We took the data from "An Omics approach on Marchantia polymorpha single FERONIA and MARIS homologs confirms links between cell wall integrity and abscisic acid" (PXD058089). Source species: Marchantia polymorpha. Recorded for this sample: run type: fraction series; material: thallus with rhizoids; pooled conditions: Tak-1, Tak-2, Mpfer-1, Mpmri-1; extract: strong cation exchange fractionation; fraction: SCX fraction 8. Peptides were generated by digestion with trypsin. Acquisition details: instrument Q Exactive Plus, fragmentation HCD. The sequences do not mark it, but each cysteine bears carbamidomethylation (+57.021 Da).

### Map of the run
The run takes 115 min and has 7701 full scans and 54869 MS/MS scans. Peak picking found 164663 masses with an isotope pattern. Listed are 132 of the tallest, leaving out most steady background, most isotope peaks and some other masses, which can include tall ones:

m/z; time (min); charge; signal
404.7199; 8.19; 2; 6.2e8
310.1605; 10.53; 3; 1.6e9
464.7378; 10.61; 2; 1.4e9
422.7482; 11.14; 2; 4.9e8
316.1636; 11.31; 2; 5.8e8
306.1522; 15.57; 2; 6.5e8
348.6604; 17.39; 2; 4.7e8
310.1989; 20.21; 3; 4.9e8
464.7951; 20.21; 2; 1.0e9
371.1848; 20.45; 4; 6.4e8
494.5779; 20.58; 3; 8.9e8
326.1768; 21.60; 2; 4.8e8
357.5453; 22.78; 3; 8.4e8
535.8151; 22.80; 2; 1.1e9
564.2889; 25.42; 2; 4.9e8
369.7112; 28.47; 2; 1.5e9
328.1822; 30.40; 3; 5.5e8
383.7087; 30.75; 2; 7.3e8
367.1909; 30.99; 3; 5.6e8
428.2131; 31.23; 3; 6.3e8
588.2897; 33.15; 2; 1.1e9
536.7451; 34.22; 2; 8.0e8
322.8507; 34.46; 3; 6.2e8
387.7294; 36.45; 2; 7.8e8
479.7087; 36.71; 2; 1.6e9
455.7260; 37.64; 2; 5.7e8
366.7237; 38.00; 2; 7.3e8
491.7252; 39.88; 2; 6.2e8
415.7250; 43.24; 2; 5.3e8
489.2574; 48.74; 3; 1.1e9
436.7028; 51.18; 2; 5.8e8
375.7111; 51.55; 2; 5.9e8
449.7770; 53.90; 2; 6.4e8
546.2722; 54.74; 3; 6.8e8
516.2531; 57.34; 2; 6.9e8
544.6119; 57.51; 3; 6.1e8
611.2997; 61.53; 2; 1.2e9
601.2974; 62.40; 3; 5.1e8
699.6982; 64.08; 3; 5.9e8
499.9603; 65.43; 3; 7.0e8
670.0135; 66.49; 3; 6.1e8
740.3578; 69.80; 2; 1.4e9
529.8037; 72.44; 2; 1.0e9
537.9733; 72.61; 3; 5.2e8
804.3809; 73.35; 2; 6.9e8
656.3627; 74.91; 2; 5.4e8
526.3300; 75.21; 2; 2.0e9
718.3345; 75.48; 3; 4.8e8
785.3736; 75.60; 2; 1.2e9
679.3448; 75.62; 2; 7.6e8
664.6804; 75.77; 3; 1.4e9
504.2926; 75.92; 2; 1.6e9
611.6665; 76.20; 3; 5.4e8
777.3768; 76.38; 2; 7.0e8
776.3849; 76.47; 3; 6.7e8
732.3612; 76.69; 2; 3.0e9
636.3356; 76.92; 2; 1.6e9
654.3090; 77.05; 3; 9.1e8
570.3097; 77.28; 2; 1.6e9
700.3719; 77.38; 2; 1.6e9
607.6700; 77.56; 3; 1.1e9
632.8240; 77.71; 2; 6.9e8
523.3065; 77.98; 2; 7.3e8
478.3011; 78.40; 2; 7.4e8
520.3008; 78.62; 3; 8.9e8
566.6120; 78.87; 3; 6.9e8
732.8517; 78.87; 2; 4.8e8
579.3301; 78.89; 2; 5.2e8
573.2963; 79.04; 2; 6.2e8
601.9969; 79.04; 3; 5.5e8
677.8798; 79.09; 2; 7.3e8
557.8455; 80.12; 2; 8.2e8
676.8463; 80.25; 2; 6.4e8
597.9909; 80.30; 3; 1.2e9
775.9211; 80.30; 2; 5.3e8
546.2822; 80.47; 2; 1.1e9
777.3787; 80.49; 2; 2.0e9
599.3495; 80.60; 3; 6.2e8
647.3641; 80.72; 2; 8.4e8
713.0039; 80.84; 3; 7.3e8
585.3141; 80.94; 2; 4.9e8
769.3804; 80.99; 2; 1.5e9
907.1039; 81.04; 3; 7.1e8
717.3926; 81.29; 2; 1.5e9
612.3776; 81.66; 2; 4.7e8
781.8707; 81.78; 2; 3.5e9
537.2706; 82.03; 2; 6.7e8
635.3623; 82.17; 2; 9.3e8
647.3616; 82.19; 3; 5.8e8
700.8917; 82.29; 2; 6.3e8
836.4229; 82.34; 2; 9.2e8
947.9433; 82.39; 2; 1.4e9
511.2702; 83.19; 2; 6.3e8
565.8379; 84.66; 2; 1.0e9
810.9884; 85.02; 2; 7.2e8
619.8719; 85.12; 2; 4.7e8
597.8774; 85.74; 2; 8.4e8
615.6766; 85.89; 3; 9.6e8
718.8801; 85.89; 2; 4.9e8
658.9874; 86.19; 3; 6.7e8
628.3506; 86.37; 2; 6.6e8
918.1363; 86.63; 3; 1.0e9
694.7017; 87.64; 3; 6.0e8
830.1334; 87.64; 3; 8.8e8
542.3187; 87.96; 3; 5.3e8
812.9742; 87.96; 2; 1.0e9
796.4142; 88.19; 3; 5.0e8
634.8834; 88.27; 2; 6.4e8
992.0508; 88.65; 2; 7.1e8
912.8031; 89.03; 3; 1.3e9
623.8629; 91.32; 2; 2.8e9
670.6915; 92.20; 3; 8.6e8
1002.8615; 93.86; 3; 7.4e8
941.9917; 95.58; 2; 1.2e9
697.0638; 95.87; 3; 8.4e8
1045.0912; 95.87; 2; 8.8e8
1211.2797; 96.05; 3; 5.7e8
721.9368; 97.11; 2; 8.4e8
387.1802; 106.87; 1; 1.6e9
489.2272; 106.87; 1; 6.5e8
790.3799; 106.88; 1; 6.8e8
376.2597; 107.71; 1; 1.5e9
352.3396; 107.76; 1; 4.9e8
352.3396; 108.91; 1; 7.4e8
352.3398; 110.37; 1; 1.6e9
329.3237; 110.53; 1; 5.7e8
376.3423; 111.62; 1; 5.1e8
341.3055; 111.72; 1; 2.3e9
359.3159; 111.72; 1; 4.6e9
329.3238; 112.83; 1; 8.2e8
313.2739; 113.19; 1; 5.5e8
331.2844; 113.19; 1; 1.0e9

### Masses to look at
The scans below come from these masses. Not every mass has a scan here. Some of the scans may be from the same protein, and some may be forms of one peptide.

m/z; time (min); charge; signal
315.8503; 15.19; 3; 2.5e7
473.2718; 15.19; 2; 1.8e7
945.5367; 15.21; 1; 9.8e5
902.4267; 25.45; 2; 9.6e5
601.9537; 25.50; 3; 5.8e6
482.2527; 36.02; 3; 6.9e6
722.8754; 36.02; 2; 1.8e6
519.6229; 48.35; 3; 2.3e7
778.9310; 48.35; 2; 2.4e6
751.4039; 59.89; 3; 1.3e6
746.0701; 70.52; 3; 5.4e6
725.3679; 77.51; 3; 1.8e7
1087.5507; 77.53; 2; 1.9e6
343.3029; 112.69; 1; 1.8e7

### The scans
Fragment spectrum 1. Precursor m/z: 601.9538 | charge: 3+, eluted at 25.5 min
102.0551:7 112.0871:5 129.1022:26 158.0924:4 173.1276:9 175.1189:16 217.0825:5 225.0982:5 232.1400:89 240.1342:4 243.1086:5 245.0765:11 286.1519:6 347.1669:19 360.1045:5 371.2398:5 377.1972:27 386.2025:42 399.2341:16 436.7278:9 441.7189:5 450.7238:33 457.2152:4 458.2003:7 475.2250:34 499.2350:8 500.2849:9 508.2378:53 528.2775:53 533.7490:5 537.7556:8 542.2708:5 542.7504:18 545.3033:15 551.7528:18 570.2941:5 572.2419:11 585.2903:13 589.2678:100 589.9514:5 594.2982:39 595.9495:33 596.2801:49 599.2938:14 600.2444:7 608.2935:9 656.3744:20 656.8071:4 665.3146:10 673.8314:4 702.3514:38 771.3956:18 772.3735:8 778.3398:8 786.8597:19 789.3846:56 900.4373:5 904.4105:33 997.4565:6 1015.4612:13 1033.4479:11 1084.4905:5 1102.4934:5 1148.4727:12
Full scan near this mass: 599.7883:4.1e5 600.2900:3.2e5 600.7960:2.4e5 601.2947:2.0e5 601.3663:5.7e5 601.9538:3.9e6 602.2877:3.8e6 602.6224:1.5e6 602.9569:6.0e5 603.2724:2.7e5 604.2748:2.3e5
Peak annotations: 102.0551 = imm E; 112.0871 = imm R-NH3; 158.0924 = y1-NH3; 175.1189 = y1; 217.0825 = internal DE-CO; 232.1400 = y2; 243.1086 = internal NQ; 245.0765 = internal DE; 286.1519 = b2; 347.1669 = y3; 360.1045 = internal DED; 371.2398 = a3; 377.1972 = b6-H2O++; 386.2025 = b6++; 399.2341 = b3; 441.7189 = b7-H2O++; 450.7238 = b7++; 457.2152 = y4-H2O; 458.2003 = y4-NH3; 475.2250 = y4; 499.2350 = b8-H2O++; 500.2849 = a4; 508.2378 = b8++; 528.2775 = b4; 542.7504 = b9-H2O++; 551.7528 = b9++; 572.2419 = y5-NH3; 589.2678 = y5; 595.9495 = parent-H2O+++; 596.2801 = parent-NH3+++; 599.2938 = b10-H2O++; 608.2935 = b10++; 656.3744 = b5; 656.8071 = b11-NH3++; 665.3146 = b11++; 702.3514 = y6; 771.3956 = b6; 778.3398 = b13-NH3++; 786.8597 = b13++; 789.3846 = y7; 900.4373 = b7; 904.4105 = y8; 997.4565 = b8-H2O; 1015.4612 = b8; 1033.4479 = y9; 1084.4905 = b9-H2O; 1102.4934 = b9; 1148.4727 = y10
Candidate peptides:
- RELEKDEDSLNQDGR: 99%
Protein: NECAP PHear domain-containing protein (AXG93_4225s1270, A0A176WTF1)

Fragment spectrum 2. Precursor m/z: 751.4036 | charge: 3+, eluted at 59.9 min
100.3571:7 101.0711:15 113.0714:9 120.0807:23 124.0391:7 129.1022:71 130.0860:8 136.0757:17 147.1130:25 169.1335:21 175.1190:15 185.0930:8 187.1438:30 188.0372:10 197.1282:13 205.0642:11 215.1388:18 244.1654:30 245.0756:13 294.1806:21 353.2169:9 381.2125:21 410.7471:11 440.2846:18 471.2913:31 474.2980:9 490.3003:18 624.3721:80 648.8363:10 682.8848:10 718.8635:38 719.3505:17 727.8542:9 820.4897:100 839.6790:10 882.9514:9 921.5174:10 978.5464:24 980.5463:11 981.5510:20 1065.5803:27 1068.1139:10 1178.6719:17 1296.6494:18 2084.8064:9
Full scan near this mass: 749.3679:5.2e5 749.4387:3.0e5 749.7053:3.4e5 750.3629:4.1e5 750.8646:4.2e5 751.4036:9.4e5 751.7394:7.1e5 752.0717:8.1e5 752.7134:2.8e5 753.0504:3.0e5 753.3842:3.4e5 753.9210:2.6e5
Peak annotations: 101.0711 = imm Q; 129.1022 = y1-H2O; 130.0860 = y1-NH3; 147.1130 = y1; 185.0930 = internal PS; 187.1438 = a2; 197.1282 = b2-H2O; 205.0642 = internal GM(+15.99); 215.1388 = b2; 244.1654 = y2; 294.1806 = internal PVP; 353.2169 = y7-H2O++; 381.2125 = internal PVPS; 410.7471 = y8++; 440.2846 = y4; 471.2913 = b4; 624.3721 = y6; 820.4897 = y8; 882.9514 = y19-NH3++; 978.5464 = y10; 1065.5803 = y11; 1178.6719 = y12
Candidate peptides:
- TLKQPASGSGM(+15.99)LSGTPVPSPVPK: 90%
Protein: NECAP PHear domain-containing protein (AXG93_4225s1270, A0A176WTF1)

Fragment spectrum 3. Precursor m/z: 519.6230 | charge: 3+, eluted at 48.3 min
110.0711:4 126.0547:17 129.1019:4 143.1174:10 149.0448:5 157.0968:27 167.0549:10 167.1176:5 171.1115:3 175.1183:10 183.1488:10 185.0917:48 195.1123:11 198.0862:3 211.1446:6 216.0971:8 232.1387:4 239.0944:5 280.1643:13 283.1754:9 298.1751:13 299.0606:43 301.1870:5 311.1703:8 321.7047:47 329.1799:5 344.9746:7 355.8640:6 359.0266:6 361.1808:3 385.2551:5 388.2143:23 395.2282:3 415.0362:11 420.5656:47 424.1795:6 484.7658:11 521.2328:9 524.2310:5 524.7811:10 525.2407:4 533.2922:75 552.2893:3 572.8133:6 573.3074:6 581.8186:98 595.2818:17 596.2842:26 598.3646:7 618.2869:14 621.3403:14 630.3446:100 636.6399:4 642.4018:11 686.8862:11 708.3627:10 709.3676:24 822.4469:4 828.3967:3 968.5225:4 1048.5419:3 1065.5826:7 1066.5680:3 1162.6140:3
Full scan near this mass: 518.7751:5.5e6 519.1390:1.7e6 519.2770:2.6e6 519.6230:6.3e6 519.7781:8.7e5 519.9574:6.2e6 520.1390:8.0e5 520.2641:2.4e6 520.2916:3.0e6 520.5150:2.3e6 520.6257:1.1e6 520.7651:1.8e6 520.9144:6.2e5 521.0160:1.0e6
Peak annotations: 157.0968 = a2; 167.1176 = internal PP-CO; 175.1183 = y1; 183.1488 = internal PL-CO; 185.0917 = b2; 195.1123 = internal PP; 211.1446 = internal PL; 280.1643 = b3-H2O; 298.1751 = b3; 321.7047 = y5++; 385.2551 = y3; 395.2282 = b4; 420.5656 = y11+++; 424.1795 = internal PPND; 484.7658 = y8++; 521.2328 = internal PPPND; 524.7811 = y9-NH3++; 533.2922 = y9++; 572.8133 = y10-H2O++; 573.3074 = y10-NH3++; 581.8186 = y10++; 618.2869 = internal PPPPND; 621.3403 = y11-H2O++; 630.3446 = y11++; 642.4018 = y5; 686.8862 = y12++; 968.5225 = y8; 1048.5419 = y9-NH3; 1065.5826 = y9
Candidate peptides:
- SPLPPPPNDTRPIR: 99%
Protein: NECAP PHear domain-containing protein (AXG93_4225s1270, A0A176WTF1)

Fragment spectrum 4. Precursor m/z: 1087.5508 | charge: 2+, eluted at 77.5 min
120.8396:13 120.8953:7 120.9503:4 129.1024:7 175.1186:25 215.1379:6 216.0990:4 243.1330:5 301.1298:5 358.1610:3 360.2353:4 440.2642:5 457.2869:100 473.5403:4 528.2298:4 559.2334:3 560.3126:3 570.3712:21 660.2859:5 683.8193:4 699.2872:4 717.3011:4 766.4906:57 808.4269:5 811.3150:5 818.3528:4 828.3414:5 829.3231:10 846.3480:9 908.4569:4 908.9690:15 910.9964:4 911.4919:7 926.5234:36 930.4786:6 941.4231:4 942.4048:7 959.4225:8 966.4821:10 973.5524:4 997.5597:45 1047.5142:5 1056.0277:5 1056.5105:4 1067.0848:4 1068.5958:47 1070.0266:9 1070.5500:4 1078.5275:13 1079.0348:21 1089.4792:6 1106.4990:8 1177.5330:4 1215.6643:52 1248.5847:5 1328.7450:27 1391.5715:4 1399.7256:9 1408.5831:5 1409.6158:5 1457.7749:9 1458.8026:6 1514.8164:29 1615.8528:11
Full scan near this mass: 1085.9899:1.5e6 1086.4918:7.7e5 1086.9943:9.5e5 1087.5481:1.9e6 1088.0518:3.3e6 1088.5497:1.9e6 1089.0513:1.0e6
Peak annotations: 175.1186 = y1; 215.1379 = a2; 216.0990 = internal NT; 243.1330 = b2; 358.1610 = b3; 360.2353 = y3; 440.2642 = y4-NH3; 457.2869 = y4; 559.2334 = b5; 570.3712 = y5; 660.2859 = b6; 699.2872 = b7-H2O; 717.3011 = b7; 766.4906 = y7; 808.4269 = y15++; 818.3528 = a8; 828.3414 = b8-H2O; 829.3231 = b8-NH3; 846.3480 = b8; 908.9690 = y17++; 926.5234 = y8; 941.4231 = b9-H2O; 942.4048 = b9-NH3; 959.4225 = b9; 966.4821 = y18++; 997.5597 = y9; 1068.5958 = y10; 1079.0348 = parent-NH3++; 1089.4792 = b10-NH3; 1106.4990 = b10; 1177.5330 = b11; 1215.6643 = y11; 1248.5847 = b12; 1328.7450 = y12; 1391.5715 = b13-NH3; 1457.7749 = y13; 1514.8164 = y14; 1615.8528 = y15
Candidate peptides:
- LEDSNTGELFAACPVLPGKR: 99%
Protein: NECAP PHear domain-containing protein (AXG93_4225s1270, A0A176WTF1)

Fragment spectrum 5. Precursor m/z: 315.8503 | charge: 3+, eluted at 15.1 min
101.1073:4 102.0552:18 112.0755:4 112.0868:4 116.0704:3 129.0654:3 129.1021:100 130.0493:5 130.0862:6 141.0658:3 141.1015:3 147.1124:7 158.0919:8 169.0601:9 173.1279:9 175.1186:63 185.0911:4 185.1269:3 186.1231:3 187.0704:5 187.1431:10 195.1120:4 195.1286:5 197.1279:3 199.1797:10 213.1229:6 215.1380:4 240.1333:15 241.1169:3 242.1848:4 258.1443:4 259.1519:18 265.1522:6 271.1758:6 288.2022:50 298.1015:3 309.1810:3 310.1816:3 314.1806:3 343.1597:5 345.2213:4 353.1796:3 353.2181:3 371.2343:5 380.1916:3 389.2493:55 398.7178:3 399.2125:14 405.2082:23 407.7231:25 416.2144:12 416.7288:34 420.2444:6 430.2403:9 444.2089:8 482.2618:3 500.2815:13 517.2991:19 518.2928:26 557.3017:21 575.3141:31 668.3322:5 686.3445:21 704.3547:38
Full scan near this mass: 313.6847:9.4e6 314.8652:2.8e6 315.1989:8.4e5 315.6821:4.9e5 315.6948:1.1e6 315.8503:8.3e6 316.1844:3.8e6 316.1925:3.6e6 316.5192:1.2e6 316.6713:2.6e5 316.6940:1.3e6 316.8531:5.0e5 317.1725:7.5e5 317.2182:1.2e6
Peak annotations: 101.1073 = imm K; 102.0552 = imm E; 112.0868 = imm R-NH3; 158.0919 = y1-NH3; 169.0601 = internal EG-H2O; 175.1186 = y1; 186.1231 = y3-H2O++; 187.0704 = internal EG; 187.1431 = internal TI-CO; 195.1286 = y3++; 197.1279 = internal TI-H2O; 215.1380 = internal TI; 240.1333 = internal KE-H2O; 242.1848 = b2; 258.1443 = internal KE; 271.1758 = y2-NH3; 288.2022 = y2; 353.2181 = b3-H2O; 389.2493 = y3; 407.7231 = y7-H2O++; 416.7288 = y7++; 444.2089 = internal KEGE; 500.2815 = y4-H2O; 518.2928 = y4; 575.3141 = y5; 686.3445 = y6-H2O; 704.3547 = y6
Candidate peptides:
- LKEGETIR: 95%
Protein: NECAP PHear domain-containing protein (AXG93_4225s1270, A0A176WTF1)

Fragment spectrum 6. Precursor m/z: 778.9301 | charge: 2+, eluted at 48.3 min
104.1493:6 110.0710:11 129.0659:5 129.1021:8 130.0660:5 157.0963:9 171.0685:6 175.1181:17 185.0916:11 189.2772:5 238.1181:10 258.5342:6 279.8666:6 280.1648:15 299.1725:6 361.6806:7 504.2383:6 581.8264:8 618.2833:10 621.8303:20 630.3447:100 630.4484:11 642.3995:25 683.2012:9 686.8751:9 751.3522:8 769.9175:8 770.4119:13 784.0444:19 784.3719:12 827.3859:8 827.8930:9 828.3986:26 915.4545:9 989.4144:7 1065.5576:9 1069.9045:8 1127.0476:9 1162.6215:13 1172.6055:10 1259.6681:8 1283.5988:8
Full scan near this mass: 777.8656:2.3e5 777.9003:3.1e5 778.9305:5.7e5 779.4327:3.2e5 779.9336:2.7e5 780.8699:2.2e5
The same neutral mass as scan 3, in a different charge state and at about the same time. The peaks in common include scan 3's b2, y1, y5, y10++, y11++ and y12++.
Peak annotations: 157.0963 = a2; 175.1181 = y1; 185.0916 = b2; 280.1648 = b3-H2O; 581.8264 = y10++; 618.2833 = internal PPPPND; 621.8303 = y11-NH3++; 630.3447 = y11++; 642.3995 = y5; 686.8751 = y12++; 769.9175 = parent-H2O++; 770.4119 = parent-NH3++; 915.4545 = b9; 1162.6215 = y10; 1172.6055 = b11; 1259.6681 = y11
Candidate peptides:
- SPLPPPPNDTRPIR: 90%
Protein: NECAP PHear domain-containing protein (AXG93_4225s1270, A0A176WTF1)

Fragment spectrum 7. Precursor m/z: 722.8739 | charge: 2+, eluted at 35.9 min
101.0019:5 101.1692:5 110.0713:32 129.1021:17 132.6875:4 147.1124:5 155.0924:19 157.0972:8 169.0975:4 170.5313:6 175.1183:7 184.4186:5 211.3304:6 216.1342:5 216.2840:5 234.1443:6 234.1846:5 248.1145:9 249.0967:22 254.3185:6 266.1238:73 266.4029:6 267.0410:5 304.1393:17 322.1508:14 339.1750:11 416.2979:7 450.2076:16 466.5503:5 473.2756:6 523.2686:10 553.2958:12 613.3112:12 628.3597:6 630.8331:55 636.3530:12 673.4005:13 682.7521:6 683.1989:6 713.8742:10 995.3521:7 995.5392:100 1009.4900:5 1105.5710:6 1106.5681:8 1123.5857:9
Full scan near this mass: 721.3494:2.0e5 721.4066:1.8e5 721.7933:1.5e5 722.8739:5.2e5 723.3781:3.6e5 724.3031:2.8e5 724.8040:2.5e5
Peak annotations: 110.0713 = imm H; 129.1021 = y1-H2O; 147.1124 = y1; 157.0972 = a2; 216.1342 = y2-H2O; 234.1443 = y2; 266.1238 = internal HQ; 304.1393 = b3-H2O; 322.1508 = b3; 450.2076 = b4; 473.2756 = internal PYVL; 523.2686 = y5; 553.2958 = y10-H2O++; 630.8331 = y11++; 636.3530 = y6; 713.8742 = parent-H2O++; 995.5392 = y9; 1105.5710 = y10-H2O; 1106.5681 = y10-NH3; 1123.5857 = y10
Candidate peptides:
- SPHQPYVLSTTSK: 99%
Protein: NECAP PHear domain-containing protein (AXG93_4225s1270, A0A176WTF1)

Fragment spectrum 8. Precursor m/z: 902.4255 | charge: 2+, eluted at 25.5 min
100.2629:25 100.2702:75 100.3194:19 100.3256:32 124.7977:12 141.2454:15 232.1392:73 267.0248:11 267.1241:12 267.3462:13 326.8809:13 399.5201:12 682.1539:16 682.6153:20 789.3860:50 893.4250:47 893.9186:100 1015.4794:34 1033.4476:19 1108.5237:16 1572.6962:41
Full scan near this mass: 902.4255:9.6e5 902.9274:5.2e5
The same neutral mass as scan 1, in a different charge state and at about the same time. Recurring here: scan 1's b8, y2, y7 and y9.
Peak annotations: 232.1392 = y2; 789.3860 = y7; 893.4250 = parent-H2O++; 893.9186 = parent-NH3++; 1015.4794 = b8; 1033.4476 = y9; 1572.6962 = b13
Candidate peptides:
- RELEKDEDSLNQDGR: 60%
Protein: NECAP PHear domain-containing protein (AXG93_4225s1270, A0A176WTF1), if the peptide is right

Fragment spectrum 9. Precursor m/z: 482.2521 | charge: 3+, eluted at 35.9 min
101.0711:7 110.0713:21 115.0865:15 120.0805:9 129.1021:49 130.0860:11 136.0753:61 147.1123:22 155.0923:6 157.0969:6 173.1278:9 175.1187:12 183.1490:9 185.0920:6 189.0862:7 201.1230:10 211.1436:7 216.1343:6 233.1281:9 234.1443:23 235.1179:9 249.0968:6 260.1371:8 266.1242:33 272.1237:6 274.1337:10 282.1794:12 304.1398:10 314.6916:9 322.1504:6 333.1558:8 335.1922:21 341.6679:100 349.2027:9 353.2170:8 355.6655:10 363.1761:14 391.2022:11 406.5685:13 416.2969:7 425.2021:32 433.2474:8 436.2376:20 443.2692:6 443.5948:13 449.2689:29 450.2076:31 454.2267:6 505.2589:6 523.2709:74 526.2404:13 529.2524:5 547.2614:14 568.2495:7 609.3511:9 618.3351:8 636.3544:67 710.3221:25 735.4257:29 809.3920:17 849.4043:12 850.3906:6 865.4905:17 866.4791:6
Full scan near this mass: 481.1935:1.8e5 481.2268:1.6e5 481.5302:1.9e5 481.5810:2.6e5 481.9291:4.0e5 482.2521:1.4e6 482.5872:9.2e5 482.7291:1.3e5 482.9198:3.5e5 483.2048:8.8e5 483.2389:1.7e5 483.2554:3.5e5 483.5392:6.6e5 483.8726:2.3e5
The same neutral mass as scan 7, at another charge and at about the same time. Shared peaks include that scan's b3, b4, y1, y2, y5 and y6.
Peak annotations: 101.0711 = imm Q; 110.0713 = imm H; 129.1021 = y1-H2O; 130.0860 = y1-NH3; 136.0753 = imm Y; 147.1123 = y1; 157.0969 = a2; 173.1278 = internal LS-CO; 185.0920 = b2; 189.0862 = internal ST; 201.1230 = internal LS; 216.1343 = y2-H2O; 234.1443 = y2; 235.1179 = internal PH; 266.1242 = internal HQ; 274.1337 = b5++; 304.1398 = b3-H2O; 322.1504 = b3; 335.1922 = y3; 355.6655 = b6++; 363.1761 = internal PHQ; 436.2376 = y4; 450.2076 = b4; 505.2589 = b9++; 523.2709 = y5; 526.2404 = internal HQPY; 529.2524 = b5-H2O; 547.2614 = b5; 636.3544 = y6; 710.3221 = b6; 735.4257 = y7; 809.3920 = b7
Candidate peptides:
- SPHQPYVLSTTSK: 99%
Protein: NECAP PHear domain-containing protein (AXG93_4225s1270, A0A176WTF1)

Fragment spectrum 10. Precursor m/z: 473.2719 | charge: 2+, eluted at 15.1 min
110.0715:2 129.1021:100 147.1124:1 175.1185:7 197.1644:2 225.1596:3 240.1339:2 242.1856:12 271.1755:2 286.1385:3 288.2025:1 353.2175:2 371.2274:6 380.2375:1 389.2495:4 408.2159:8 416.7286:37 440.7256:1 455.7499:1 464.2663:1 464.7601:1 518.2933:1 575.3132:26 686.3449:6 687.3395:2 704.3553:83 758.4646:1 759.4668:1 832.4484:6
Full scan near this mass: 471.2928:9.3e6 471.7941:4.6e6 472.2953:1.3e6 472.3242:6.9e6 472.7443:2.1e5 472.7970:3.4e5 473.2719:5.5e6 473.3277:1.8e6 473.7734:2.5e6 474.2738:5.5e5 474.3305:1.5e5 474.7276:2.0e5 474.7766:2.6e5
The same neutral mass as scan 5, at another charge and at about the same time. Recurring here: scan 5's b2, y1, y2, y3, y4, y5, y6 and y7++.
Peak annotations: 175.1185 = y1; 225.1596 = b2-NH3; 242.1856 = b2; 271.1755 = y2-NH3; 288.2025 = y2; 353.2175 = b3-H2O; 371.2274 = b3; 389.2495 = y3; 408.2159 = y7-NH3++; 416.7286 = y7++; 464.2663 = parent-H2O++; 464.7601 = parent-NH3++; 518.2933 = y4; 575.3132 = y5; 686.3449 = y6-H2O; 704.3553 = y6; 832.4484 = y7
Candidate peptides:
- LKEGETIR: 95%
Protein: NECAP PHear domain-containing protein (AXG93_4225s1270, A0A176WTF1)

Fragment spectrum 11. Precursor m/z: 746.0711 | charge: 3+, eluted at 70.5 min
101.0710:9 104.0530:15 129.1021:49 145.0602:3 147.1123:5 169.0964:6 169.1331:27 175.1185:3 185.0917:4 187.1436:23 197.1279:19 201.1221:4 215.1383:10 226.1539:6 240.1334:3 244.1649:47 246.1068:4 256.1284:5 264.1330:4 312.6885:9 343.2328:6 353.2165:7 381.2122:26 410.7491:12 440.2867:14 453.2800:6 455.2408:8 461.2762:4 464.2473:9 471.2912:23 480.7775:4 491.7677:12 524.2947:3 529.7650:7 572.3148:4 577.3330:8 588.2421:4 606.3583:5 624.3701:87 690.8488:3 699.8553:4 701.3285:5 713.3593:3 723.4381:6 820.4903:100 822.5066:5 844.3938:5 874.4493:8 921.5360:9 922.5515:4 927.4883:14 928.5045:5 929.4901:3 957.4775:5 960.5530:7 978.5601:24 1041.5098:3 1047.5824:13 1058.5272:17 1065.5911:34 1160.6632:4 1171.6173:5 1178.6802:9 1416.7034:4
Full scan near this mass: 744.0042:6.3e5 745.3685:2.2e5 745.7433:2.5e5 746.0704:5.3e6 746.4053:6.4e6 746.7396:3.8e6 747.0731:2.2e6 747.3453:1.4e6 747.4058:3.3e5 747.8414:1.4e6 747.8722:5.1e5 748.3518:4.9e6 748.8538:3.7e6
Relative to scan 2, this peptide measures about 16.00 Da lighter. Recurring here: that scan's y2, y4, y6, y8, y8++, y10, y11 and y12.
Peak annotations: 101.0710 = imm Q; 104.0530 = imm M; 129.1021 = y1-H2O; 145.0602 = internal SG; 147.1123 = y1; 169.0964 = internal PA; 185.0917 = internal PS; 187.1436 = a2; 197.1279 = b2-H2O; 201.1221 = internal LS; 215.1383 = b2; 226.1539 = y2-H2O; 244.1649 = y2; 246.1068 = internal SGT; 256.1284 = internal PAS; 312.6885 = y6++; 343.2328 = b3; 353.2165 = y7-H2O++; 381.2122 = internal PVPS; 410.7491 = y8++; 440.2867 = y4; 453.2800 = b4-H2O; 455.2408 = b10-H2O++; 461.2762 = y9++; 464.2473 = b10++; 471.2912 = b4; 480.7775 = y10-H2O++; 524.2947 = y11-H2O++; 529.7650 = b11++; 577.3330 = internal PVPSPV; 606.3583 = y6-H2O; 624.3701 = y6; 699.8553 = b15-H2O++; 723.4381 = y7; 820.4903 = y8; 874.4493 = y19-H2O++; 921.5360 = y9; 927.4883 = b10; 960.5530 = y10-H2O; 978.5601 = y10; 1041.5098 = b11-NH3; 1047.5824 = y11-H2O; 1058.5272 = b11; 1065.5911 = y11; 1160.6632 = y12-H2O; 1171.6173 = b12; 1178.6802 = y12; 1416.7034 = b15
Candidate peptides:
- TLKQPASGSGMLSGTPVPSPVPK: 99%
Protein: NECAP PHear domain-containing protein (AXG93_4225s1270, A0A176WTF1)

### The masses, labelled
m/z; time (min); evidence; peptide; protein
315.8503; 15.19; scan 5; LKEGETIR; NECAP PHear domain-containing protein (A0A176WTF1)
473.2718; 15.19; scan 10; LKEGETIR; NECAP PHear domain-containing protein (A0A176WTF1)
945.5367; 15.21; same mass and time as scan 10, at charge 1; LKEGETIR; NECAP PHear domain-containing protein (A0A176WTF1)
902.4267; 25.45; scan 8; RELEKDEDSLNQDGR (uncertain); NECAP PHear domain-containing protein (A0A176WTF1), if the peptide is right
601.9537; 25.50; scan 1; RELEKDEDSLNQDGR; NECAP PHear domain-containing protein (A0A176WTF1)
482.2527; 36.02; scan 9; SPHQPYVLSTTSK; NECAP PHear domain-containing protein (A0A176WTF1)
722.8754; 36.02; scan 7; SPHQPYVLSTTSK; NECAP PHear domain-containing protein (A0A176WTF1)
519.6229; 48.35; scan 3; SPLPPPPNDTRPIR; NECAP PHear domain-containing protein (A0A176WTF1)
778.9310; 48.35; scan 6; SPLPPPPNDTRPIR; NECAP PHear domain-containing protein (A0A176WTF1)
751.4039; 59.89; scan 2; TLKQPASGSGM(+15.99)LSGTPVPSPVPK; NECAP PHear domain-containing protein (A0A176WTF1)
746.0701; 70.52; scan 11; TLKQPASGSGMLSGTPVPSPVPK; NECAP PHear domain-containing protein (A0A176WTF1)
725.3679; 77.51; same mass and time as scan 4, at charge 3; LEDSNTGELFAACPVLPGKR; NECAP PHear domain-containing protein (A0A176WTF1)
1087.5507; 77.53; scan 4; LEDSNTGELFAACPVLPGKR; NECAP PHear domain-containing protein (A0A176WTF1)
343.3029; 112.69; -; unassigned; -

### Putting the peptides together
- Scans 1, 2, 3, 4, 5, 6, 7, 9, 10 and 11: 6 peptides of NECAP PHear domain-containing protein (AXG93_4225s1270, A0A176WTF1). These scans cover residues 62-81, 135-149, 160-167, 172-194 and 211-237 of its 555 residues. Scan 8 may belong here too.